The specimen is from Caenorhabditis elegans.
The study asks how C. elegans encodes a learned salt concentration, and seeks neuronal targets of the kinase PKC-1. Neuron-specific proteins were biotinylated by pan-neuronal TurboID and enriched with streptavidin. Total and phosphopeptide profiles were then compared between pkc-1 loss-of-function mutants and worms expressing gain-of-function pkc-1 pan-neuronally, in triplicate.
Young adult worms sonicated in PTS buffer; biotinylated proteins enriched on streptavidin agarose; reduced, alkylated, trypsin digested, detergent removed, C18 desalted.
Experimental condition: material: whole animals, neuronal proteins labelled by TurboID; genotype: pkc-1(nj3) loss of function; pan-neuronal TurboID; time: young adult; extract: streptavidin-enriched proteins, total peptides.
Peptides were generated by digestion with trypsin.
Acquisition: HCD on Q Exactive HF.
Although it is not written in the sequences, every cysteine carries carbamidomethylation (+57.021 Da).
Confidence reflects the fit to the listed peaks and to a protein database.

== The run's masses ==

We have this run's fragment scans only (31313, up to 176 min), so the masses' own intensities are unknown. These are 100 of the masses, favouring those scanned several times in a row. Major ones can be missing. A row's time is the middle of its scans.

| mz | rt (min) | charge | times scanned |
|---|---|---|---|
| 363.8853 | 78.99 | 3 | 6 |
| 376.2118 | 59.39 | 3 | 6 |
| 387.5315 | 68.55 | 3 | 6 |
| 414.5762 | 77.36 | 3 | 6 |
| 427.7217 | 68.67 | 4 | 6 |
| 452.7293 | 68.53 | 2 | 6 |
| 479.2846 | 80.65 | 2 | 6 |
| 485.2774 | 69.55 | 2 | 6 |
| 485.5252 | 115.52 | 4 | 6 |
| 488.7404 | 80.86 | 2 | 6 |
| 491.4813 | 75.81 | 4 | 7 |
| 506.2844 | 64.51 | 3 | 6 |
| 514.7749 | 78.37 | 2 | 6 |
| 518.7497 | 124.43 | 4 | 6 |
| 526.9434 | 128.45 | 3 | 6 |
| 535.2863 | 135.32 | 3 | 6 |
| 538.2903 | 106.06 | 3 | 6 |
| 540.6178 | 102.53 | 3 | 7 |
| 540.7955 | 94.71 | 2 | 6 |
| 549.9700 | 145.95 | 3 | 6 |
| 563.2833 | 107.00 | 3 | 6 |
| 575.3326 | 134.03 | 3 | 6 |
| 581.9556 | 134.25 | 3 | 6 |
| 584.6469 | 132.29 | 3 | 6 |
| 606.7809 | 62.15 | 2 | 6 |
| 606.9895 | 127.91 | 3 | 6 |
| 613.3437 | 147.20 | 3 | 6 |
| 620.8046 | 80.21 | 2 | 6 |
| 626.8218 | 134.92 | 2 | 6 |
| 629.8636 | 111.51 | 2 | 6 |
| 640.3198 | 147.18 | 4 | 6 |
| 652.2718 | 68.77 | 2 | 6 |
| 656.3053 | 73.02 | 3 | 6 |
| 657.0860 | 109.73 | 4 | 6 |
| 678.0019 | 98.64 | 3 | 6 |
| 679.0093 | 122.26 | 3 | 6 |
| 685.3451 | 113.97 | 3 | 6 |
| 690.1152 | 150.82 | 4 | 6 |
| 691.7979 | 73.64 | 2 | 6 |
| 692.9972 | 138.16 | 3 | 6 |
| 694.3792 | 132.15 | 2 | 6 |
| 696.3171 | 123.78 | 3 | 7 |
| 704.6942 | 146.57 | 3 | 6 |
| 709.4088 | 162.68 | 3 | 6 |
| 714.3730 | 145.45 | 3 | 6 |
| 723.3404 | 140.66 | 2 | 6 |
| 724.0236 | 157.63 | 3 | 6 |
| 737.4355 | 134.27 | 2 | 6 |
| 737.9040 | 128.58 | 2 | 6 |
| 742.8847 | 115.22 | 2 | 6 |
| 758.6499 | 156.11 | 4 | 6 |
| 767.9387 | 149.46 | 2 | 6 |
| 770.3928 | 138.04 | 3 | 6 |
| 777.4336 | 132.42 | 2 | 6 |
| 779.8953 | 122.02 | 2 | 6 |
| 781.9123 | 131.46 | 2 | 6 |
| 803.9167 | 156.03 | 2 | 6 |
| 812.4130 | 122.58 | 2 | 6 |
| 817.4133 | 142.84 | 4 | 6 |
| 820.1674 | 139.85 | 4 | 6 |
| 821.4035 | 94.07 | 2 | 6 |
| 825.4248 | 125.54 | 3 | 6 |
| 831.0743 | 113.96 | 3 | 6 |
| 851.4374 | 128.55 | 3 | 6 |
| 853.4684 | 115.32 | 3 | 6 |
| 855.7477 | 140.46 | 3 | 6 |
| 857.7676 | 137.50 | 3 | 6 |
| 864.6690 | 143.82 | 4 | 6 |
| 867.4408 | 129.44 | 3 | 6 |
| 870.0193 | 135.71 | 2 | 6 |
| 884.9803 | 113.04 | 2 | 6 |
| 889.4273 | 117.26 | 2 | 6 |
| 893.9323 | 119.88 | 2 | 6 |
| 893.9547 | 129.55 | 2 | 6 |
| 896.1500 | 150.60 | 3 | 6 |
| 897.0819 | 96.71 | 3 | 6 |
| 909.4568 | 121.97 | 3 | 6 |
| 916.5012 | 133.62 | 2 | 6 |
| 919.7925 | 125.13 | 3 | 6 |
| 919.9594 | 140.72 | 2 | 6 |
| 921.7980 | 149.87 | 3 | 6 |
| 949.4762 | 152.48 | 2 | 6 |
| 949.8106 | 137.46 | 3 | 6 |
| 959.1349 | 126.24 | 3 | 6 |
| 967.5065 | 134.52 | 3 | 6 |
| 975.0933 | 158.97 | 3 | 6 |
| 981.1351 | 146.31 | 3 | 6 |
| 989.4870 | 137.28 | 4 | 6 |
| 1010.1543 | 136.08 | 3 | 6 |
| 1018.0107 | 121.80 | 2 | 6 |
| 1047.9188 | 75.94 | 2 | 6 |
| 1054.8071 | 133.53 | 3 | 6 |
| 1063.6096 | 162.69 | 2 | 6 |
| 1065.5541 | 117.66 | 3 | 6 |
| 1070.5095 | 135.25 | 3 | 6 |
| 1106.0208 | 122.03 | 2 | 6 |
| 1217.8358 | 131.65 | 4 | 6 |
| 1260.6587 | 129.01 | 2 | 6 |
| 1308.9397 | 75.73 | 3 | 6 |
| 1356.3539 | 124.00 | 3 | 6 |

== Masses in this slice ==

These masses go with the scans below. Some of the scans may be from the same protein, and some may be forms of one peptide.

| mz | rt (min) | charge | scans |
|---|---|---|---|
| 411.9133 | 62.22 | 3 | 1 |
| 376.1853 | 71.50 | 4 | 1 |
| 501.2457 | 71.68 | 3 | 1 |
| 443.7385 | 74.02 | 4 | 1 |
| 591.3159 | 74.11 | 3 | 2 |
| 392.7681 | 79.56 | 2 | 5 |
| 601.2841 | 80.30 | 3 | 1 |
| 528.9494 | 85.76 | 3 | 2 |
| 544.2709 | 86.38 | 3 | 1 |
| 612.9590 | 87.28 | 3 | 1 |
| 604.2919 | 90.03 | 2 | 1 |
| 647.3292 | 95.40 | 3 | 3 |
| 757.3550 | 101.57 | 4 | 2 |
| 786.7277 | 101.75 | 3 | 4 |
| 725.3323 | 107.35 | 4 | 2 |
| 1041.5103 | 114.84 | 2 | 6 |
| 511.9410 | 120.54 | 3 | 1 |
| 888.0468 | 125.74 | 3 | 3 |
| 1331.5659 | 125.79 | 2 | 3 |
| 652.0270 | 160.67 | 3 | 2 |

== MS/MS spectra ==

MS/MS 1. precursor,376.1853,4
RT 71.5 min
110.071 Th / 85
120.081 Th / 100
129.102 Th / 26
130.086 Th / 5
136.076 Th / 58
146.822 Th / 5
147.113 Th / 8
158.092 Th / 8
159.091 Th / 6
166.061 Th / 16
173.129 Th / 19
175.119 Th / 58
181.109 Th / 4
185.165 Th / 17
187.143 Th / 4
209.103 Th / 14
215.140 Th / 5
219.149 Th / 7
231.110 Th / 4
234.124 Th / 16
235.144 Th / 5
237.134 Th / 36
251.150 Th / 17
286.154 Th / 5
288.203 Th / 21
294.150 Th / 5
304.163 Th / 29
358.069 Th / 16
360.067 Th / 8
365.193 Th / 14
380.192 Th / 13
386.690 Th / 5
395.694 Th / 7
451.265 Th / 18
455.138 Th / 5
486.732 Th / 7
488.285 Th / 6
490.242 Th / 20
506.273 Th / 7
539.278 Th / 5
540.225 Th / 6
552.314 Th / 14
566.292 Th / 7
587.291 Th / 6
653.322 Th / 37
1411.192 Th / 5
Peak labels: 175.119 [y1 +R], 288.203 [y2 +L], 451.265 [y3 +Y], 566.292 [y4 +D], 653.322 [y5 +S], 395.694 [y6^2 +H], 237.134 [b2 +VH], 365.193 [b3 +Q], 158.092 [y1-NH3], 386.690 [y6-H2O^2], 486.732 [y8-H2O^2], 181.109 [int. AH-CO], 209.103 [int. AH], 110.071 [imm(H)], 120.081 [imm(F)], 136.076 [imm(Y)]
Rank 1: VHQFEAHSDYLR
How sure: 0.99
Next best: none

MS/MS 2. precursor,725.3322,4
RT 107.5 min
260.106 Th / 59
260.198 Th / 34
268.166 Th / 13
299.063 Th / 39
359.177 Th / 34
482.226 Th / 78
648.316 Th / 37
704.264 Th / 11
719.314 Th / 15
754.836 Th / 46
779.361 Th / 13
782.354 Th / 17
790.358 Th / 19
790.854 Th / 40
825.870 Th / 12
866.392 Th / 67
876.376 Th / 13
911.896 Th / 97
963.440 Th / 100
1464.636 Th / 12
Peak labels: 260.198 [y2 +LK], 648.316 [y6], 779.361 [y7 +M], 866.392 [y8 +S], 963.440 [y9 +P], 482.226 [y9^2], 260.106 [b2 +VC], 359.177 [b3 +V], 719.314 [b12^2], 754.836 [b13^2 +A], 790.358 [b14^2 +A], 825.870 [b15^2 +A], 911.896 [b17^2 +GD]
Rank 1: VCVFGDQHHLDEAAAGDIPSMSADDLK
How sure: 0.90
Next best: none

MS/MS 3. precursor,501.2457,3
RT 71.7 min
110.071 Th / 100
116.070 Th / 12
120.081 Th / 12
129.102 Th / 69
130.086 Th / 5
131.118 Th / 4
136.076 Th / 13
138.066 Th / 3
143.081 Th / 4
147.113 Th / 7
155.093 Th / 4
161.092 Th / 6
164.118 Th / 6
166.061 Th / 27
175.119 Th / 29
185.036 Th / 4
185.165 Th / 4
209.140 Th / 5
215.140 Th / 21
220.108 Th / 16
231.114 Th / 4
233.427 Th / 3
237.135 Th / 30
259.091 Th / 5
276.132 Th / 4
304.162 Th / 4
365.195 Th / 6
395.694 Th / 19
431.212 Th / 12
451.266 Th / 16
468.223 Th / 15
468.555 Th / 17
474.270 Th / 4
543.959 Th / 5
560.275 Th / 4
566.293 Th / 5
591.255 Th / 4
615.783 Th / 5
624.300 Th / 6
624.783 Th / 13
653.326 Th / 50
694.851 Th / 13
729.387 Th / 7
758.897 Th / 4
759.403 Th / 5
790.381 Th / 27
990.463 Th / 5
Same neutral mass as scan 1, at another charge and at about the same time. Shared peaks include that scan's b2, b3, y1, y3, y4, y5 and y6^2.
Peak labels: 175.119 [y1 +R], 451.266 [y3 +YL], 566.293 [y4 +D], 653.326 [y5 +S], 790.381 [y6 +H], 395.694 [y6^2], 431.212 [y7^2 +A], 990.463 [y8 +E], 468.223 [y11^3 +HQF], 237.135 [b2 +VH], 365.195 [b3 +Q], 624.783 [y10-NH3^2], 209.140 [a2], 276.132 [int. QF], 110.071 [imm(H)], 120.081 [imm(F)], 136.076 [imm(Y)], 468.555 [y11^3 iso1]
Rank 1: VHQFEAHSDYLR
How sure: 0.99
Next best: none

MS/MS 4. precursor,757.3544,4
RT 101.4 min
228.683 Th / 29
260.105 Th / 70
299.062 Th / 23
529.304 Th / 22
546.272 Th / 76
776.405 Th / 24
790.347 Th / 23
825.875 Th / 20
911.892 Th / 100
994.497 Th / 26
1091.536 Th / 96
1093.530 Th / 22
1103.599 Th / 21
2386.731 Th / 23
Relative to scan 2, the neutral mass is about 128.09 Da heavier. The peaks in common include scan 2's b2, b14^2, b15^2 and b17^2. Moved by the same mass, divided by the ion's charge: that scan's y6 to 776.405 (y7 here), y9 to 1091.536 (y10 here), y9^2 to 546.272 (y10^2 here).
Peak labels: 776.405 [y7], 1091.536 [y10 +PSM], 546.272 [y10^2], 260.105 [b2 +VC], 790.347 [b14^2], 825.875 [b15^2 +A], 911.892 [b17^2 +GD]
Rank 1: VCVFGDQHHLDEAAAGDIPSMSADDLKK
How sure: 0.90
Next best: none

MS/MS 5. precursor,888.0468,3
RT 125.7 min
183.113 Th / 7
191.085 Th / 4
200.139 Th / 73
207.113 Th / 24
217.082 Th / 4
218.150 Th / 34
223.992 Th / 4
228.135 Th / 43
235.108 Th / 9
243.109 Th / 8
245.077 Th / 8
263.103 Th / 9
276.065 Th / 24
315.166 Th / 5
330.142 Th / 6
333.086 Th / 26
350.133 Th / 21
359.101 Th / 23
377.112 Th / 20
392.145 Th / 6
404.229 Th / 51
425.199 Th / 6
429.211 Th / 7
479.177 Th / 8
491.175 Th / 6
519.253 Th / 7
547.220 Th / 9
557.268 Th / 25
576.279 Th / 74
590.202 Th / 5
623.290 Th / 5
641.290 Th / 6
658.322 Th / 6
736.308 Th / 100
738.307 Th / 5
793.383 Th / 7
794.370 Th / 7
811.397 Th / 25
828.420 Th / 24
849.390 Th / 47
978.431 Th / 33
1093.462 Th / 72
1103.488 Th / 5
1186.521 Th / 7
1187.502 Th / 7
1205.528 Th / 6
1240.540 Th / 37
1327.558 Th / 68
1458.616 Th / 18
Peak labels: 218.150 [y2 +AK], 404.229 [y3 +W], 519.253 [y4 +D], 576.279 [y5 +G], 736.308 [y6 +C], 849.390 [y7 +I], 425.199 [y7^2], 978.431 [y8 +E], 1093.462 [y9 +D], 1240.540 [y10 +F], 1327.558 [y11 +S], 1458.616 [y12 +M], 228.135 [b2 +NL], 315.166 [b3 +S], 429.211 [b4 +N], 557.268 [b5 +Q], 658.322 [b6 +T], 828.420 [b8 +GI], 1103.488 [b10 +CD], 641.290 [b6-NH3], 811.397 [b8-NH3], 1186.521 [b11-H2O], 1187.502 [b11-NH3], 200.139 [a2], 207.113 [int. SF-CO], 217.082 [int. DT], 235.108 [int. SF], 243.109 [int. NQ], 245.077 [int. DE], 263.103 [int. FD], 276.065 [int. CD], 330.142 [int. SNQ], 333.086 [int. CGD], 350.133 [int. SFD], 359.101 [int. CDT-H2O], 377.112 [int. CDT], 392.145 [int. FDE], 479.177 [int. SFDE]
Rank 1: NLSNQTGICDTMSFDEICGDWAK
How sure: 0.99
Next best: none

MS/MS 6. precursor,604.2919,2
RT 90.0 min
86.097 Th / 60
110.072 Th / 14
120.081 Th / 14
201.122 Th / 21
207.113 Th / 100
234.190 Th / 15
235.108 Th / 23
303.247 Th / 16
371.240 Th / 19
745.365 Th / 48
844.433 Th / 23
Peak labels: 371.240 [y3 +PVR], 745.365 [y6 +CDV], 844.433 [y7 +V], 235.108 [b2 +SF], 207.113 [a2], 120.081 [imm(F)]
Rank 1: SFEVCDVPVR
How sure: 0.90
Next best: none

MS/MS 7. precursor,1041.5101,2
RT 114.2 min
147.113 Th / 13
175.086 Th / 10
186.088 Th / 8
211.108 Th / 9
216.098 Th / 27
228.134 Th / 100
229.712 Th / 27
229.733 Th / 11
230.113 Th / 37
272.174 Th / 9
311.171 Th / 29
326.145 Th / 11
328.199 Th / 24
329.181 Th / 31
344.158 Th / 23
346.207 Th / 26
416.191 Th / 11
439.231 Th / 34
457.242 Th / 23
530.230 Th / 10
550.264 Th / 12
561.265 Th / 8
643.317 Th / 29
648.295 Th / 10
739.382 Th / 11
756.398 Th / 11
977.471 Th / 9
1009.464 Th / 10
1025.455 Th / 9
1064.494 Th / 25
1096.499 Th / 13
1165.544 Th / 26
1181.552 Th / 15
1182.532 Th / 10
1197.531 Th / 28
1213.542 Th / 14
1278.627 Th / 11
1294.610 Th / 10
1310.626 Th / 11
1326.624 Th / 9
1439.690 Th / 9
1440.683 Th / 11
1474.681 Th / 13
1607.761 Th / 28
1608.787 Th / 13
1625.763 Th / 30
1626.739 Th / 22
Peak labels: no assignments
Rank 1: unknown

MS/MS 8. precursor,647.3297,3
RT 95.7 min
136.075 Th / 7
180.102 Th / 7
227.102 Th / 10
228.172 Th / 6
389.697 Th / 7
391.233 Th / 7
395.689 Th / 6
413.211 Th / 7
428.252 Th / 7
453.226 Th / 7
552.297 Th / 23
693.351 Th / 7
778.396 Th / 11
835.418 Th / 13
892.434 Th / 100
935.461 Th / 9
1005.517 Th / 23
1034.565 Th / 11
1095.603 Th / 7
Peak labels: 453.226 [y3 +MFR], 552.297 [y4 +V], 778.396 [y6 +PE], 389.697 [y6^2], 835.418 [y7 +G], 892.434 [y8 +G], 1005.517 [y9 +L], 228.172 [b2 +KV], 391.233 [b3 +Y], 693.351 [b6 +TSN], 935.461 [b8 +NQ], 395.689 [b7-NH3^2], 227.102 [int. PE], 413.211 [int. NQLG], 136.075 [imm(Y)]
Rank 1: KVYTSNNQLGGPEVMFR
How sure: 0.99
Next best: none

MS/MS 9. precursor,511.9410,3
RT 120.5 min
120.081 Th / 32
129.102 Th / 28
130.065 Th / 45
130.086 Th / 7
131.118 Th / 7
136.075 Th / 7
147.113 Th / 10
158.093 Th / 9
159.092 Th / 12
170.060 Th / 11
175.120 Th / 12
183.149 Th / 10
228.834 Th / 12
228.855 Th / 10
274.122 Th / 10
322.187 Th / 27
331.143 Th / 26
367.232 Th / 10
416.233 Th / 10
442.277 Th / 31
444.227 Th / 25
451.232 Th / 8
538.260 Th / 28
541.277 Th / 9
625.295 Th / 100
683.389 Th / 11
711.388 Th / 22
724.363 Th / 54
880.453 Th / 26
Peak labels: 175.120 [y1 +R], 322.187 [y2 +F], 451.232 [y3 +E], 538.260 [y4 +S], 625.295 [y5 +S], 724.363 [y6 +V], 880.453 [y8 +GV], 274.122 [b2 +LC], 331.143 [b3 +G], 444.227 [b4 +I], 541.277 [b5 +P], 711.388 [b7 +IG], 158.093 [y1-NH3], 416.233 [a4], 683.389 [a7], 367.232 [int. PIGV], 120.081 [imm(F)]
Rank 1: LCGIPIGVVSSEFR
How sure: 0.99
Next best: none

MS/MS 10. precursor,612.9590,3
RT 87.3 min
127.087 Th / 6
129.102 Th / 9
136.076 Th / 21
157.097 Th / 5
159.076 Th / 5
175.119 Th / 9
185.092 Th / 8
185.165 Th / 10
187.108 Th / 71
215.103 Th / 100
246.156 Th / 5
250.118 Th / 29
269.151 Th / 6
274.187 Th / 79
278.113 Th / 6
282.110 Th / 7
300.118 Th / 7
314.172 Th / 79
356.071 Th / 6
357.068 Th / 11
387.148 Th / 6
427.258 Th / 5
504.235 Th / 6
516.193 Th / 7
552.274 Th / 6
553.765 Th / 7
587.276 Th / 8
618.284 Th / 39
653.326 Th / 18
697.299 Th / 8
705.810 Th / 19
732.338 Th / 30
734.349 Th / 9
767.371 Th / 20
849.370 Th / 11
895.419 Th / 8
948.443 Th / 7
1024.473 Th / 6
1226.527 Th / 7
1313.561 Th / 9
Peak labels: 175.119 [y1 +R], 274.187 [y2 +V], 552.274 [y4 +YD], 653.326 [y5 +T], 767.371 [y6 +N], 895.419 [y7 +Q], 1024.473 [y8 +E], 1226.527 [y10 +DS], 1313.561 [y11 +S], 705.810 [y12^2 +P], 215.103 [b2 +DV], 314.172 [b3 +V], 427.258 [b4 +I], 697.299 [y12-NH3^2], 187.108 [a2], 157.097 [int. PS-CO], 185.092 [int. PS], 282.110 [int. PSD-H2O], 300.118 [int. PSD], 387.148 [int. PSDS], 516.193 [int. PSDSE], 136.076 [imm(Y)]
Rank 1: DVVIPSDSEQNTYDVR
How sure: 0.99
Next best: none

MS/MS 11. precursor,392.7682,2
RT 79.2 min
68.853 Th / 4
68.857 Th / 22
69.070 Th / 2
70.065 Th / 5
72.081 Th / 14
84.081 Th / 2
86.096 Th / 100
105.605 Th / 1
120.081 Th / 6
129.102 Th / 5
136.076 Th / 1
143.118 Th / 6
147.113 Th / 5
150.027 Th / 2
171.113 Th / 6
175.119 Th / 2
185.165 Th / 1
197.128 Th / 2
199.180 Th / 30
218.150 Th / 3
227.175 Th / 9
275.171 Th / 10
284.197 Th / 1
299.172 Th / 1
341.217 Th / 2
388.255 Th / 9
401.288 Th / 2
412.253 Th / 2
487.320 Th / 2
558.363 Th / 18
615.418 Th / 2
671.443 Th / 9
Peak labels: 147.113 [y1 +K], 218.150 [y2 +A], 275.171 [y3 +G], 388.255 [y4 +I], 487.320 [y5 +V], 558.363 [y6 +A], 671.443 [y7 +L], 227.175 [b2 +IL], 129.102 [y1-H2O], 199.180 [a2], 143.118 [int. AV-CO], 171.113 [int. AV], 284.197 [int. LAV], 341.217 [int. AVIG], 72.081 [imm(V)], 84.081 [imm(K-NH3)], 86.096 [imm(L/I)]
Rank 1: ILAVIGAK
How sure: 0.99
Next best: none

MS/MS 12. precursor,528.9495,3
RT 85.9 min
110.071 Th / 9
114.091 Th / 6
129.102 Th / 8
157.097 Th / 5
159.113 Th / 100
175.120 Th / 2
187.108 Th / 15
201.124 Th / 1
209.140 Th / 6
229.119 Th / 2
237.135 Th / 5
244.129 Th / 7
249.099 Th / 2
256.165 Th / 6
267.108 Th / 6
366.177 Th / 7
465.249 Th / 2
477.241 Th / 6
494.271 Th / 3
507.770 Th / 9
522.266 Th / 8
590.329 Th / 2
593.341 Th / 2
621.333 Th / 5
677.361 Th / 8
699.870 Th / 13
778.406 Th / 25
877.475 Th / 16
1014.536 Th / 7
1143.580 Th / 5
Peak labels: 175.120 [y1 +R], 477.241 [y4 +TNS], 590.329 [y5 +L], 677.361 [y6 +S], 778.406 [y7 +T], 877.475 [y8 +V], 1014.536 [y9 +H], 507.770 [y9^2], 1143.580 [y10 +E], 699.870 [y13^2 +GVV], 187.108 [b2 +SV], 244.129 [b3 +G], 159.113 [a2], 129.102 [int. VG-CO], 157.097 [int. VG], 201.124 [int. VT], 209.140 [int. HV-CO], 229.119 [int. VE], 237.135 [int. HV], 249.099 [int. EH-H2O], 256.165 [int. VGV], 267.108 [int. EH], 366.177 [int. VEH], 465.249 [int. VVEH], 110.071 [imm(H)]
Rank 1: SVGVVEHVTSLTNSR
How sure: 0.99
Next best: none

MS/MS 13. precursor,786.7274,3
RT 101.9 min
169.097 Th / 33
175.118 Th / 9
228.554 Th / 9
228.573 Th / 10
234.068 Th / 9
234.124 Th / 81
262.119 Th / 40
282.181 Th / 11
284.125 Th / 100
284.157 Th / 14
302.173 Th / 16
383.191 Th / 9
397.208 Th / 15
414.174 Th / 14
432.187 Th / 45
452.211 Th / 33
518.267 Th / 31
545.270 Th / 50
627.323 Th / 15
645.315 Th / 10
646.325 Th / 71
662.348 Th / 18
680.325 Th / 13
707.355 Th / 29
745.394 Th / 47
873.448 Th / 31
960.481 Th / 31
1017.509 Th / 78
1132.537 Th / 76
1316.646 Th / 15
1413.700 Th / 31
Peak labels: 175.118 [y1 +R], 518.267 [y4 +NTQ], 646.325 [y5 +Q], 745.394 [y6 +V], 873.448 [y7 +Q], 960.481 [y8 +S], 1017.509 [y9 +G], 1132.537 [y10 +D], 1316.646 [y12 +AI], 1413.700 [y13 +P], 707.355 [y13^2], 262.119 [b2 +NF], 662.348 [b6], 432.187 [b4-H2O], 545.270 [b5-H2O], 645.315 [b6-NH3], 234.124 [a2], 169.097 [int. PA], 282.181 [int. PAI], 284.125 [int. PAD], 284.157 [int. STI-H2O], 302.173 [int. STI], 383.191 [int. VPAD], 397.208 [int. DPAI], 452.211 [int. PADPA]
Rank 1: NFSTIVPADPAIDGSQVQNTQR
How sure: 0.99
Next best: none

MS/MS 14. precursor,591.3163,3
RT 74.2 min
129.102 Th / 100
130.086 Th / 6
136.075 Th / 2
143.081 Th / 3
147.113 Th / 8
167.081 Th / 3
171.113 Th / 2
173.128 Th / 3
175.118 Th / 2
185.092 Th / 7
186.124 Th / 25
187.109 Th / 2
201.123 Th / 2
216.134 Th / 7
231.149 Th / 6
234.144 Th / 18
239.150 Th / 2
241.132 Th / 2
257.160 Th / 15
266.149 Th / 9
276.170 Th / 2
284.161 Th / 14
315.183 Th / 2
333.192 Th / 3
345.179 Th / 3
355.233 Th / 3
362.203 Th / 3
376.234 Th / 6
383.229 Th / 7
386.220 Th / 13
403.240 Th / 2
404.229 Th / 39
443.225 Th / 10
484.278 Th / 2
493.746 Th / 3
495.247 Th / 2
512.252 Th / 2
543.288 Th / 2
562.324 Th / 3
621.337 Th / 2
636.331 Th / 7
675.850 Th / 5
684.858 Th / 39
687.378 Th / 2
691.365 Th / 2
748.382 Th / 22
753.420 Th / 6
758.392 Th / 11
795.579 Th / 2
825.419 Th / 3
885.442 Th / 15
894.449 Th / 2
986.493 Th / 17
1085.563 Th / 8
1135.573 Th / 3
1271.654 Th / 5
Peak labels: 147.113 [y1 +K], 234.144 [y2 +S], 362.203 [y3 +Q], 562.324 [y5 +SL], 691.365 [y6 +E], 748.382 [y7 +G], 885.442 [y8 +H], 443.225 [y8^2], 986.493 [y9 +T], 493.746 [y9^2], 1085.563 [y10 +V], 543.288 [y10^2], 1271.654 [y12 +SV], 636.331 [y12^2], 684.858 [y13^2 +P], 758.392 [y14^2 +F], 257.160 [b3 +AGK], 404.229 [b4 +F], 687.378 [b7 +PSV], 129.102 [y1-H2O], 130.086 [y1-NH3], 216.134 [y2-H2O], 345.179 [y3-NH3], 675.850 [y13-H2O^2], 239.150 [b3-H2O], 386.220 [b4-H2O], 376.234 [a4], 167.081 [int. PS-H2O], 173.128 [int. VT-CO], 185.092 [int. PS], 186.124 [int. GK], 187.109 [int. SV], 201.123 [int. VT], 266.149 [int. PSV-H2O], 276.170 [int. KF], 284.161 [int. PSV], 333.192 [int. GKF], 383.229 [int. PSVV], 484.278 [int. PSVVT], 621.337 [int. PSVVTH]
Rank 1: AGKFPSVVTHGESLQSK
How sure: 0.99
Next best: none

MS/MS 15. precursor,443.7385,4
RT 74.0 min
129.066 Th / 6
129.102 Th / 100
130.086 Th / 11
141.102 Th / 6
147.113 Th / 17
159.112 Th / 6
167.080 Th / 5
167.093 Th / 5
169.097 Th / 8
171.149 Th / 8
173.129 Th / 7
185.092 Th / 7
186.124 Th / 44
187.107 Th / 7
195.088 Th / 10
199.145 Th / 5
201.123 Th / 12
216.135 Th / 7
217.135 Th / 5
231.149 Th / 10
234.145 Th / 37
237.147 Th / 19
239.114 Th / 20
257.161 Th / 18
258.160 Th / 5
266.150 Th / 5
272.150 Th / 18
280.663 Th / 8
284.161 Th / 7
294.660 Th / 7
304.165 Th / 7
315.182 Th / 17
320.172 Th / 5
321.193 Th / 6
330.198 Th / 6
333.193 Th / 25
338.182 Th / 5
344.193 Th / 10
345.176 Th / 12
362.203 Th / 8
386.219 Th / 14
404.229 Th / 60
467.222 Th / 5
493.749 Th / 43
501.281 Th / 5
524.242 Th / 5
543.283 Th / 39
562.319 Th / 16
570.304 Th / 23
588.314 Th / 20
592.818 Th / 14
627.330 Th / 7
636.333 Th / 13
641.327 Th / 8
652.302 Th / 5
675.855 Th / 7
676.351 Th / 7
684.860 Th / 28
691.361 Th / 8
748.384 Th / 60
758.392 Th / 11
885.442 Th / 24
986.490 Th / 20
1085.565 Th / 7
The same neutral mass as scan 14, in a different charge state and at about the same time. The peaks in common include that scan's y8, y9, y9^2, y10, y10^2, y12^2, y13^2 and y14^2.
Peak labels: 147.113 [y1 +K], 234.145 [y2 +S], 362.203 [y3 +Q], 562.319 [y5 +SL], 691.361 [y6 +E], 748.384 [y7 +G], 885.442 [y8 +H], 986.490 [y9 +T], 493.749 [y9^2], 1085.565 [y10 +V], 543.283 [y10^2], 592.818 [y11^2 +V], 636.333 [y12^2 +S], 684.860 [y13^2 +P], 758.392 [y14^2 +F], 129.066 [b2 +AG], 257.161 [b3 +K], 404.229 [b4 +F], 501.281 [b5 +P], 588.314 [b6 +S], 294.660 [b6^2], 344.193 [b7^2 +V], 129.102 [y1-H2O], 130.086 [y1-NH3], 216.135 [y2-H2O], 345.176 [y3-NH3], 627.330 [y12-H2O^2], 675.855 [y13-H2O^2], 676.351 [y13-NH3^2], 386.219 [b4-H2O], 570.304 [b6-H2O], 159.112 [int. SV-CO], 167.080 [int. PS-H2O], 167.093 [int. HG-CO], 169.097 [int. SV-H2O], 171.149 [int. VV-CO], 173.129 [int. VT-CO], 185.092 [int. PS], 186.124 [int. GK], 187.107 [int. SV], 195.088 [int. HG], 199.145 [int. VV], 201.123 [int. VT], 239.114 [int. TH], 266.150 [int. PSV-H2O], 284.161 [int. PSV], 320.172 [int. VTH-H2O], 333.193 [int. GKF], 338.182 [int. VTH]
Rank 1: AGKFPSVVTHGESLQSK
How sure: 0.99
Next best: none

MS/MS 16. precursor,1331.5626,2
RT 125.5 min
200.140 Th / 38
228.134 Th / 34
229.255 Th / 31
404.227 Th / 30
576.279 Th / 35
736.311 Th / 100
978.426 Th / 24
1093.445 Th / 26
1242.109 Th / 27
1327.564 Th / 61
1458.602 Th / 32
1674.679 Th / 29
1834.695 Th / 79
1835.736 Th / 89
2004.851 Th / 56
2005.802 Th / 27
Same neutral mass as scan 5, at another charge and at about the same time. Shared peaks include scan 5's b2, y3, y5, y6, y8, y9, y11 and y12.
Peak labels: 404.227 [y3 +WAK], 576.279 [y5 +GD], 736.311 [y6 +C], 978.426 [y8 +EI], 1093.445 [y9 +D], 1327.564 [y11 +SF], 1458.602 [y12 +M], 1674.679 [y14 +DT], 1834.695 [y15 +C], 228.134 [b2 +NL], 200.140 [a2]
Rank 1: NLSNQTGICDTMSFDEICGDWAK
How sure: 0.99
Next best: none

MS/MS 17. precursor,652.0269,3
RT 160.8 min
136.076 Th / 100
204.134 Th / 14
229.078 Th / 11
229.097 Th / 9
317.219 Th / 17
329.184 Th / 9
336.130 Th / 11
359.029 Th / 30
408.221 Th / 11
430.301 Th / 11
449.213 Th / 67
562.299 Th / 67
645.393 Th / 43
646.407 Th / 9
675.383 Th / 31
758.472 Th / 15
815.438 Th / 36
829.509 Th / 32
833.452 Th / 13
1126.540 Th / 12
Peak labels: 204.134 [y2 +GK], 317.219 [y3 +L], 430.301 [y4 +L], 645.393 [y6 +NT], 758.472 [y7 +L], 829.509 [y8 +A], 336.130 [b3 +(-17.03)-QSH], 449.213 [b4 +L], 562.299 [b5 +I], 675.383 [b6 +L], 833.452 [b8 +TG], 815.438 [b8-H2O], 408.221 [b8-H2O^2], 329.184 [int. LNT], 136.076 [imm(Y)]
Rank 1: (-17.03)-QSHLILTGYEALNTLLGK
How sure: 0.99
Next best: none

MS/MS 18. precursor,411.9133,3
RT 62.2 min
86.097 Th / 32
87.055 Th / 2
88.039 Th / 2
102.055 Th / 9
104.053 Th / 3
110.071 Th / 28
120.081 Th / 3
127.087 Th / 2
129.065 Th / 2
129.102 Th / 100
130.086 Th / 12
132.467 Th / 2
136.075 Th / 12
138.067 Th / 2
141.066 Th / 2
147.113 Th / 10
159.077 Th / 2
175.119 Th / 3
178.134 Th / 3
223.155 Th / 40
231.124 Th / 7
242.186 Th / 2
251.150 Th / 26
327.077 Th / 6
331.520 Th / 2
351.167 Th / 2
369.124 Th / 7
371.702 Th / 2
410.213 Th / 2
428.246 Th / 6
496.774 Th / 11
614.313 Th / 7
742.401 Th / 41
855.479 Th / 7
Peak labels: 147.113 [y1 +K], 742.401 [y6], 371.702 [y6^2], 855.479 [y7 +I], 428.246 [y7^2], 496.774 [y8^2 +H], 331.520 [y8^3], 242.186 [b2 +LK], 129.102 [y1-H2O], 130.086 [y1-NH3], 86.097 [imm(L/I)], 87.055 [imm(N)], 104.053 [imm(M)], 110.071 [imm(H)]
Rank 1: LKHIPRPNMK
How sure: 0.90
Next best: none

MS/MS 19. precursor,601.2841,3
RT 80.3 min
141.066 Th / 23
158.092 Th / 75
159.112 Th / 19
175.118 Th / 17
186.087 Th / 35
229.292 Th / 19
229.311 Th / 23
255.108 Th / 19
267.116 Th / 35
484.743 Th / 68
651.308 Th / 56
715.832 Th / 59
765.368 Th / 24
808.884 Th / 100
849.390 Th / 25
Peak labels: 175.118 [y1 +R], 484.743 [y7^2], 651.308 [y10^2 +FAD], 715.832 [y11^2 +E], 765.368 [y12^2 +V], 808.884 [y13^2 +S], 186.087 [b2 +NA], 255.108 [b3-H2O], 158.092 [a2]
Rank 1: NASVEFADAHDRWQR
How sure: 0.90
Next best: none

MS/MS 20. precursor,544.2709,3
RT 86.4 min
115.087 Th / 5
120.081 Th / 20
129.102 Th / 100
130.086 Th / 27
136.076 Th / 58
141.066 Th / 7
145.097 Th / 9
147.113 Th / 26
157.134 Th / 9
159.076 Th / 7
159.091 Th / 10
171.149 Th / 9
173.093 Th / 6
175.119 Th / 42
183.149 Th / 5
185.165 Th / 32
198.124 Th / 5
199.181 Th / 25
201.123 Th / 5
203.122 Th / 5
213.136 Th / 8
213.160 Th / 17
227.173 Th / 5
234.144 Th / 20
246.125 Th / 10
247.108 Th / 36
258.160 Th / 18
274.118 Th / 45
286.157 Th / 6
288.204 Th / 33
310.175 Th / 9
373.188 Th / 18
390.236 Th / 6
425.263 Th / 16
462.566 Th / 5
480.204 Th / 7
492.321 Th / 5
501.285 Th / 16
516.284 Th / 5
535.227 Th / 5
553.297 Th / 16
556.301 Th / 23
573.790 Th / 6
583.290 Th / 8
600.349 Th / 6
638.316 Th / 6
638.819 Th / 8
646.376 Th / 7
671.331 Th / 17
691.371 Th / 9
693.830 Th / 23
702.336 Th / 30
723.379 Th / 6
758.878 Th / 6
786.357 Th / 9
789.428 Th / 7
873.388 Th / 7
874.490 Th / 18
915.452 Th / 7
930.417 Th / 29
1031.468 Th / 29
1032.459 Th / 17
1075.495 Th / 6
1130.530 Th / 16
Peak labels: 175.119 [y1 +R], 288.204 [y2 +I], 425.263 [y3 +H], 213.136 [y3^2], 556.301 [y4 +M], 671.331 [y5 +D], 786.357 [y6 +D], 873.388 [y7 +S], 930.417 [y8 +G], 1031.468 [y9 +T], 1130.530 [y10 +V], 501.285 [b4], 600.349 [b5 +V], 1075.495 [b10], 198.124 [b2-H2O], 373.188 [int. SWV], 159.091 [imm(W)]
Rank 1: KSWVVTGSDDMHIR
How sure: 0.99
Next best: none

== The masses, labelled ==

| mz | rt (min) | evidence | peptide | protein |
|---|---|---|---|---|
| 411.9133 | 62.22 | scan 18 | LKHIPRPNMK | rpl-10a |
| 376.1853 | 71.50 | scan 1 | VHQFEAHSDYLR | copb-2 |
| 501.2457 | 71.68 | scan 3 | VHQFEAHSDYLR | copb-2 |
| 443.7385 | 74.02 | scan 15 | AGKFPSVVTHGESLQSK | rpl-10a |
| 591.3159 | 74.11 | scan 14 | AGKFPSVVTHGESLQSK | rpl-10a |
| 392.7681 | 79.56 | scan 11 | ILAVIGAK | pod-2 |
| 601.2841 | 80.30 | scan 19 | NASVEFADAHDRWQR | pod-2 |
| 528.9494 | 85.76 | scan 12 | SVGVVEHVTSLTNSR | pod-2 |
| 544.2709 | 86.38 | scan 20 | KSWVVTGSDDMHIR | copb-2 |
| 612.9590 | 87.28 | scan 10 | DVVIPSDSEQNTYDVR | pod-2 |
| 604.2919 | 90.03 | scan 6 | SFEVCDVPVR | copb-2 |
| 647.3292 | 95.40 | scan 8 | KVYTSNNQLGGPEVMFR | pod-2 |
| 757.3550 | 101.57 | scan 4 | VCVFGDQHHLDEAAAGDIPSMSADDLKK | rpl-10a |
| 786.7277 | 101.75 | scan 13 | NFSTIVPADPAIDGSQVQNTQR | pod-2 |
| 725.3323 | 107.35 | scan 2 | VCVFGDQHHLDEAAAGDIPSMSADDLK | rpl-10a |
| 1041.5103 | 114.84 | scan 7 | unknown | - |
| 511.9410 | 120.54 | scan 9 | LCGIPIGVVSSEFR | pod-2 |
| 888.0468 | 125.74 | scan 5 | NLSNQTGICDTMSFDEICGDWAK | pod-2 |
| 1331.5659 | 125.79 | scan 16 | NLSNQTGICDTMSFDEICGDWAK | pod-2 |
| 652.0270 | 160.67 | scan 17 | (-17.03)-QSHLILTGYEALNTLLGK | pod-2 |

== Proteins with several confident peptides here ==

- Scans 1, 3, 6 and 20: 3 peptides of Probable coatomer subunit beta' (copb-2, Q20168). These scans cover residues 52-61, 69-82 and 92-103 of its 1000 residues.
- Scans 2, 4, 14, 15 and 18: 4 peptides of Large ribosomal subunit protein uL1 (rpl-10a, Q9N4I4). These scans cover residues 54-91 and 130-146 of its 216 residues.
- Scans 5, 8, 9, 10, 11, 12, 13, 16, 17 and 19: 9 peptides of Acetyl-CoA carboxylase (pod-2, H2L0M0). These scans cover residues 1647-1654, 1709-1743, 1789-1804, 1811-1833, 1842-1877, 2036-2050 and 2053-2067 of its 2165 residues.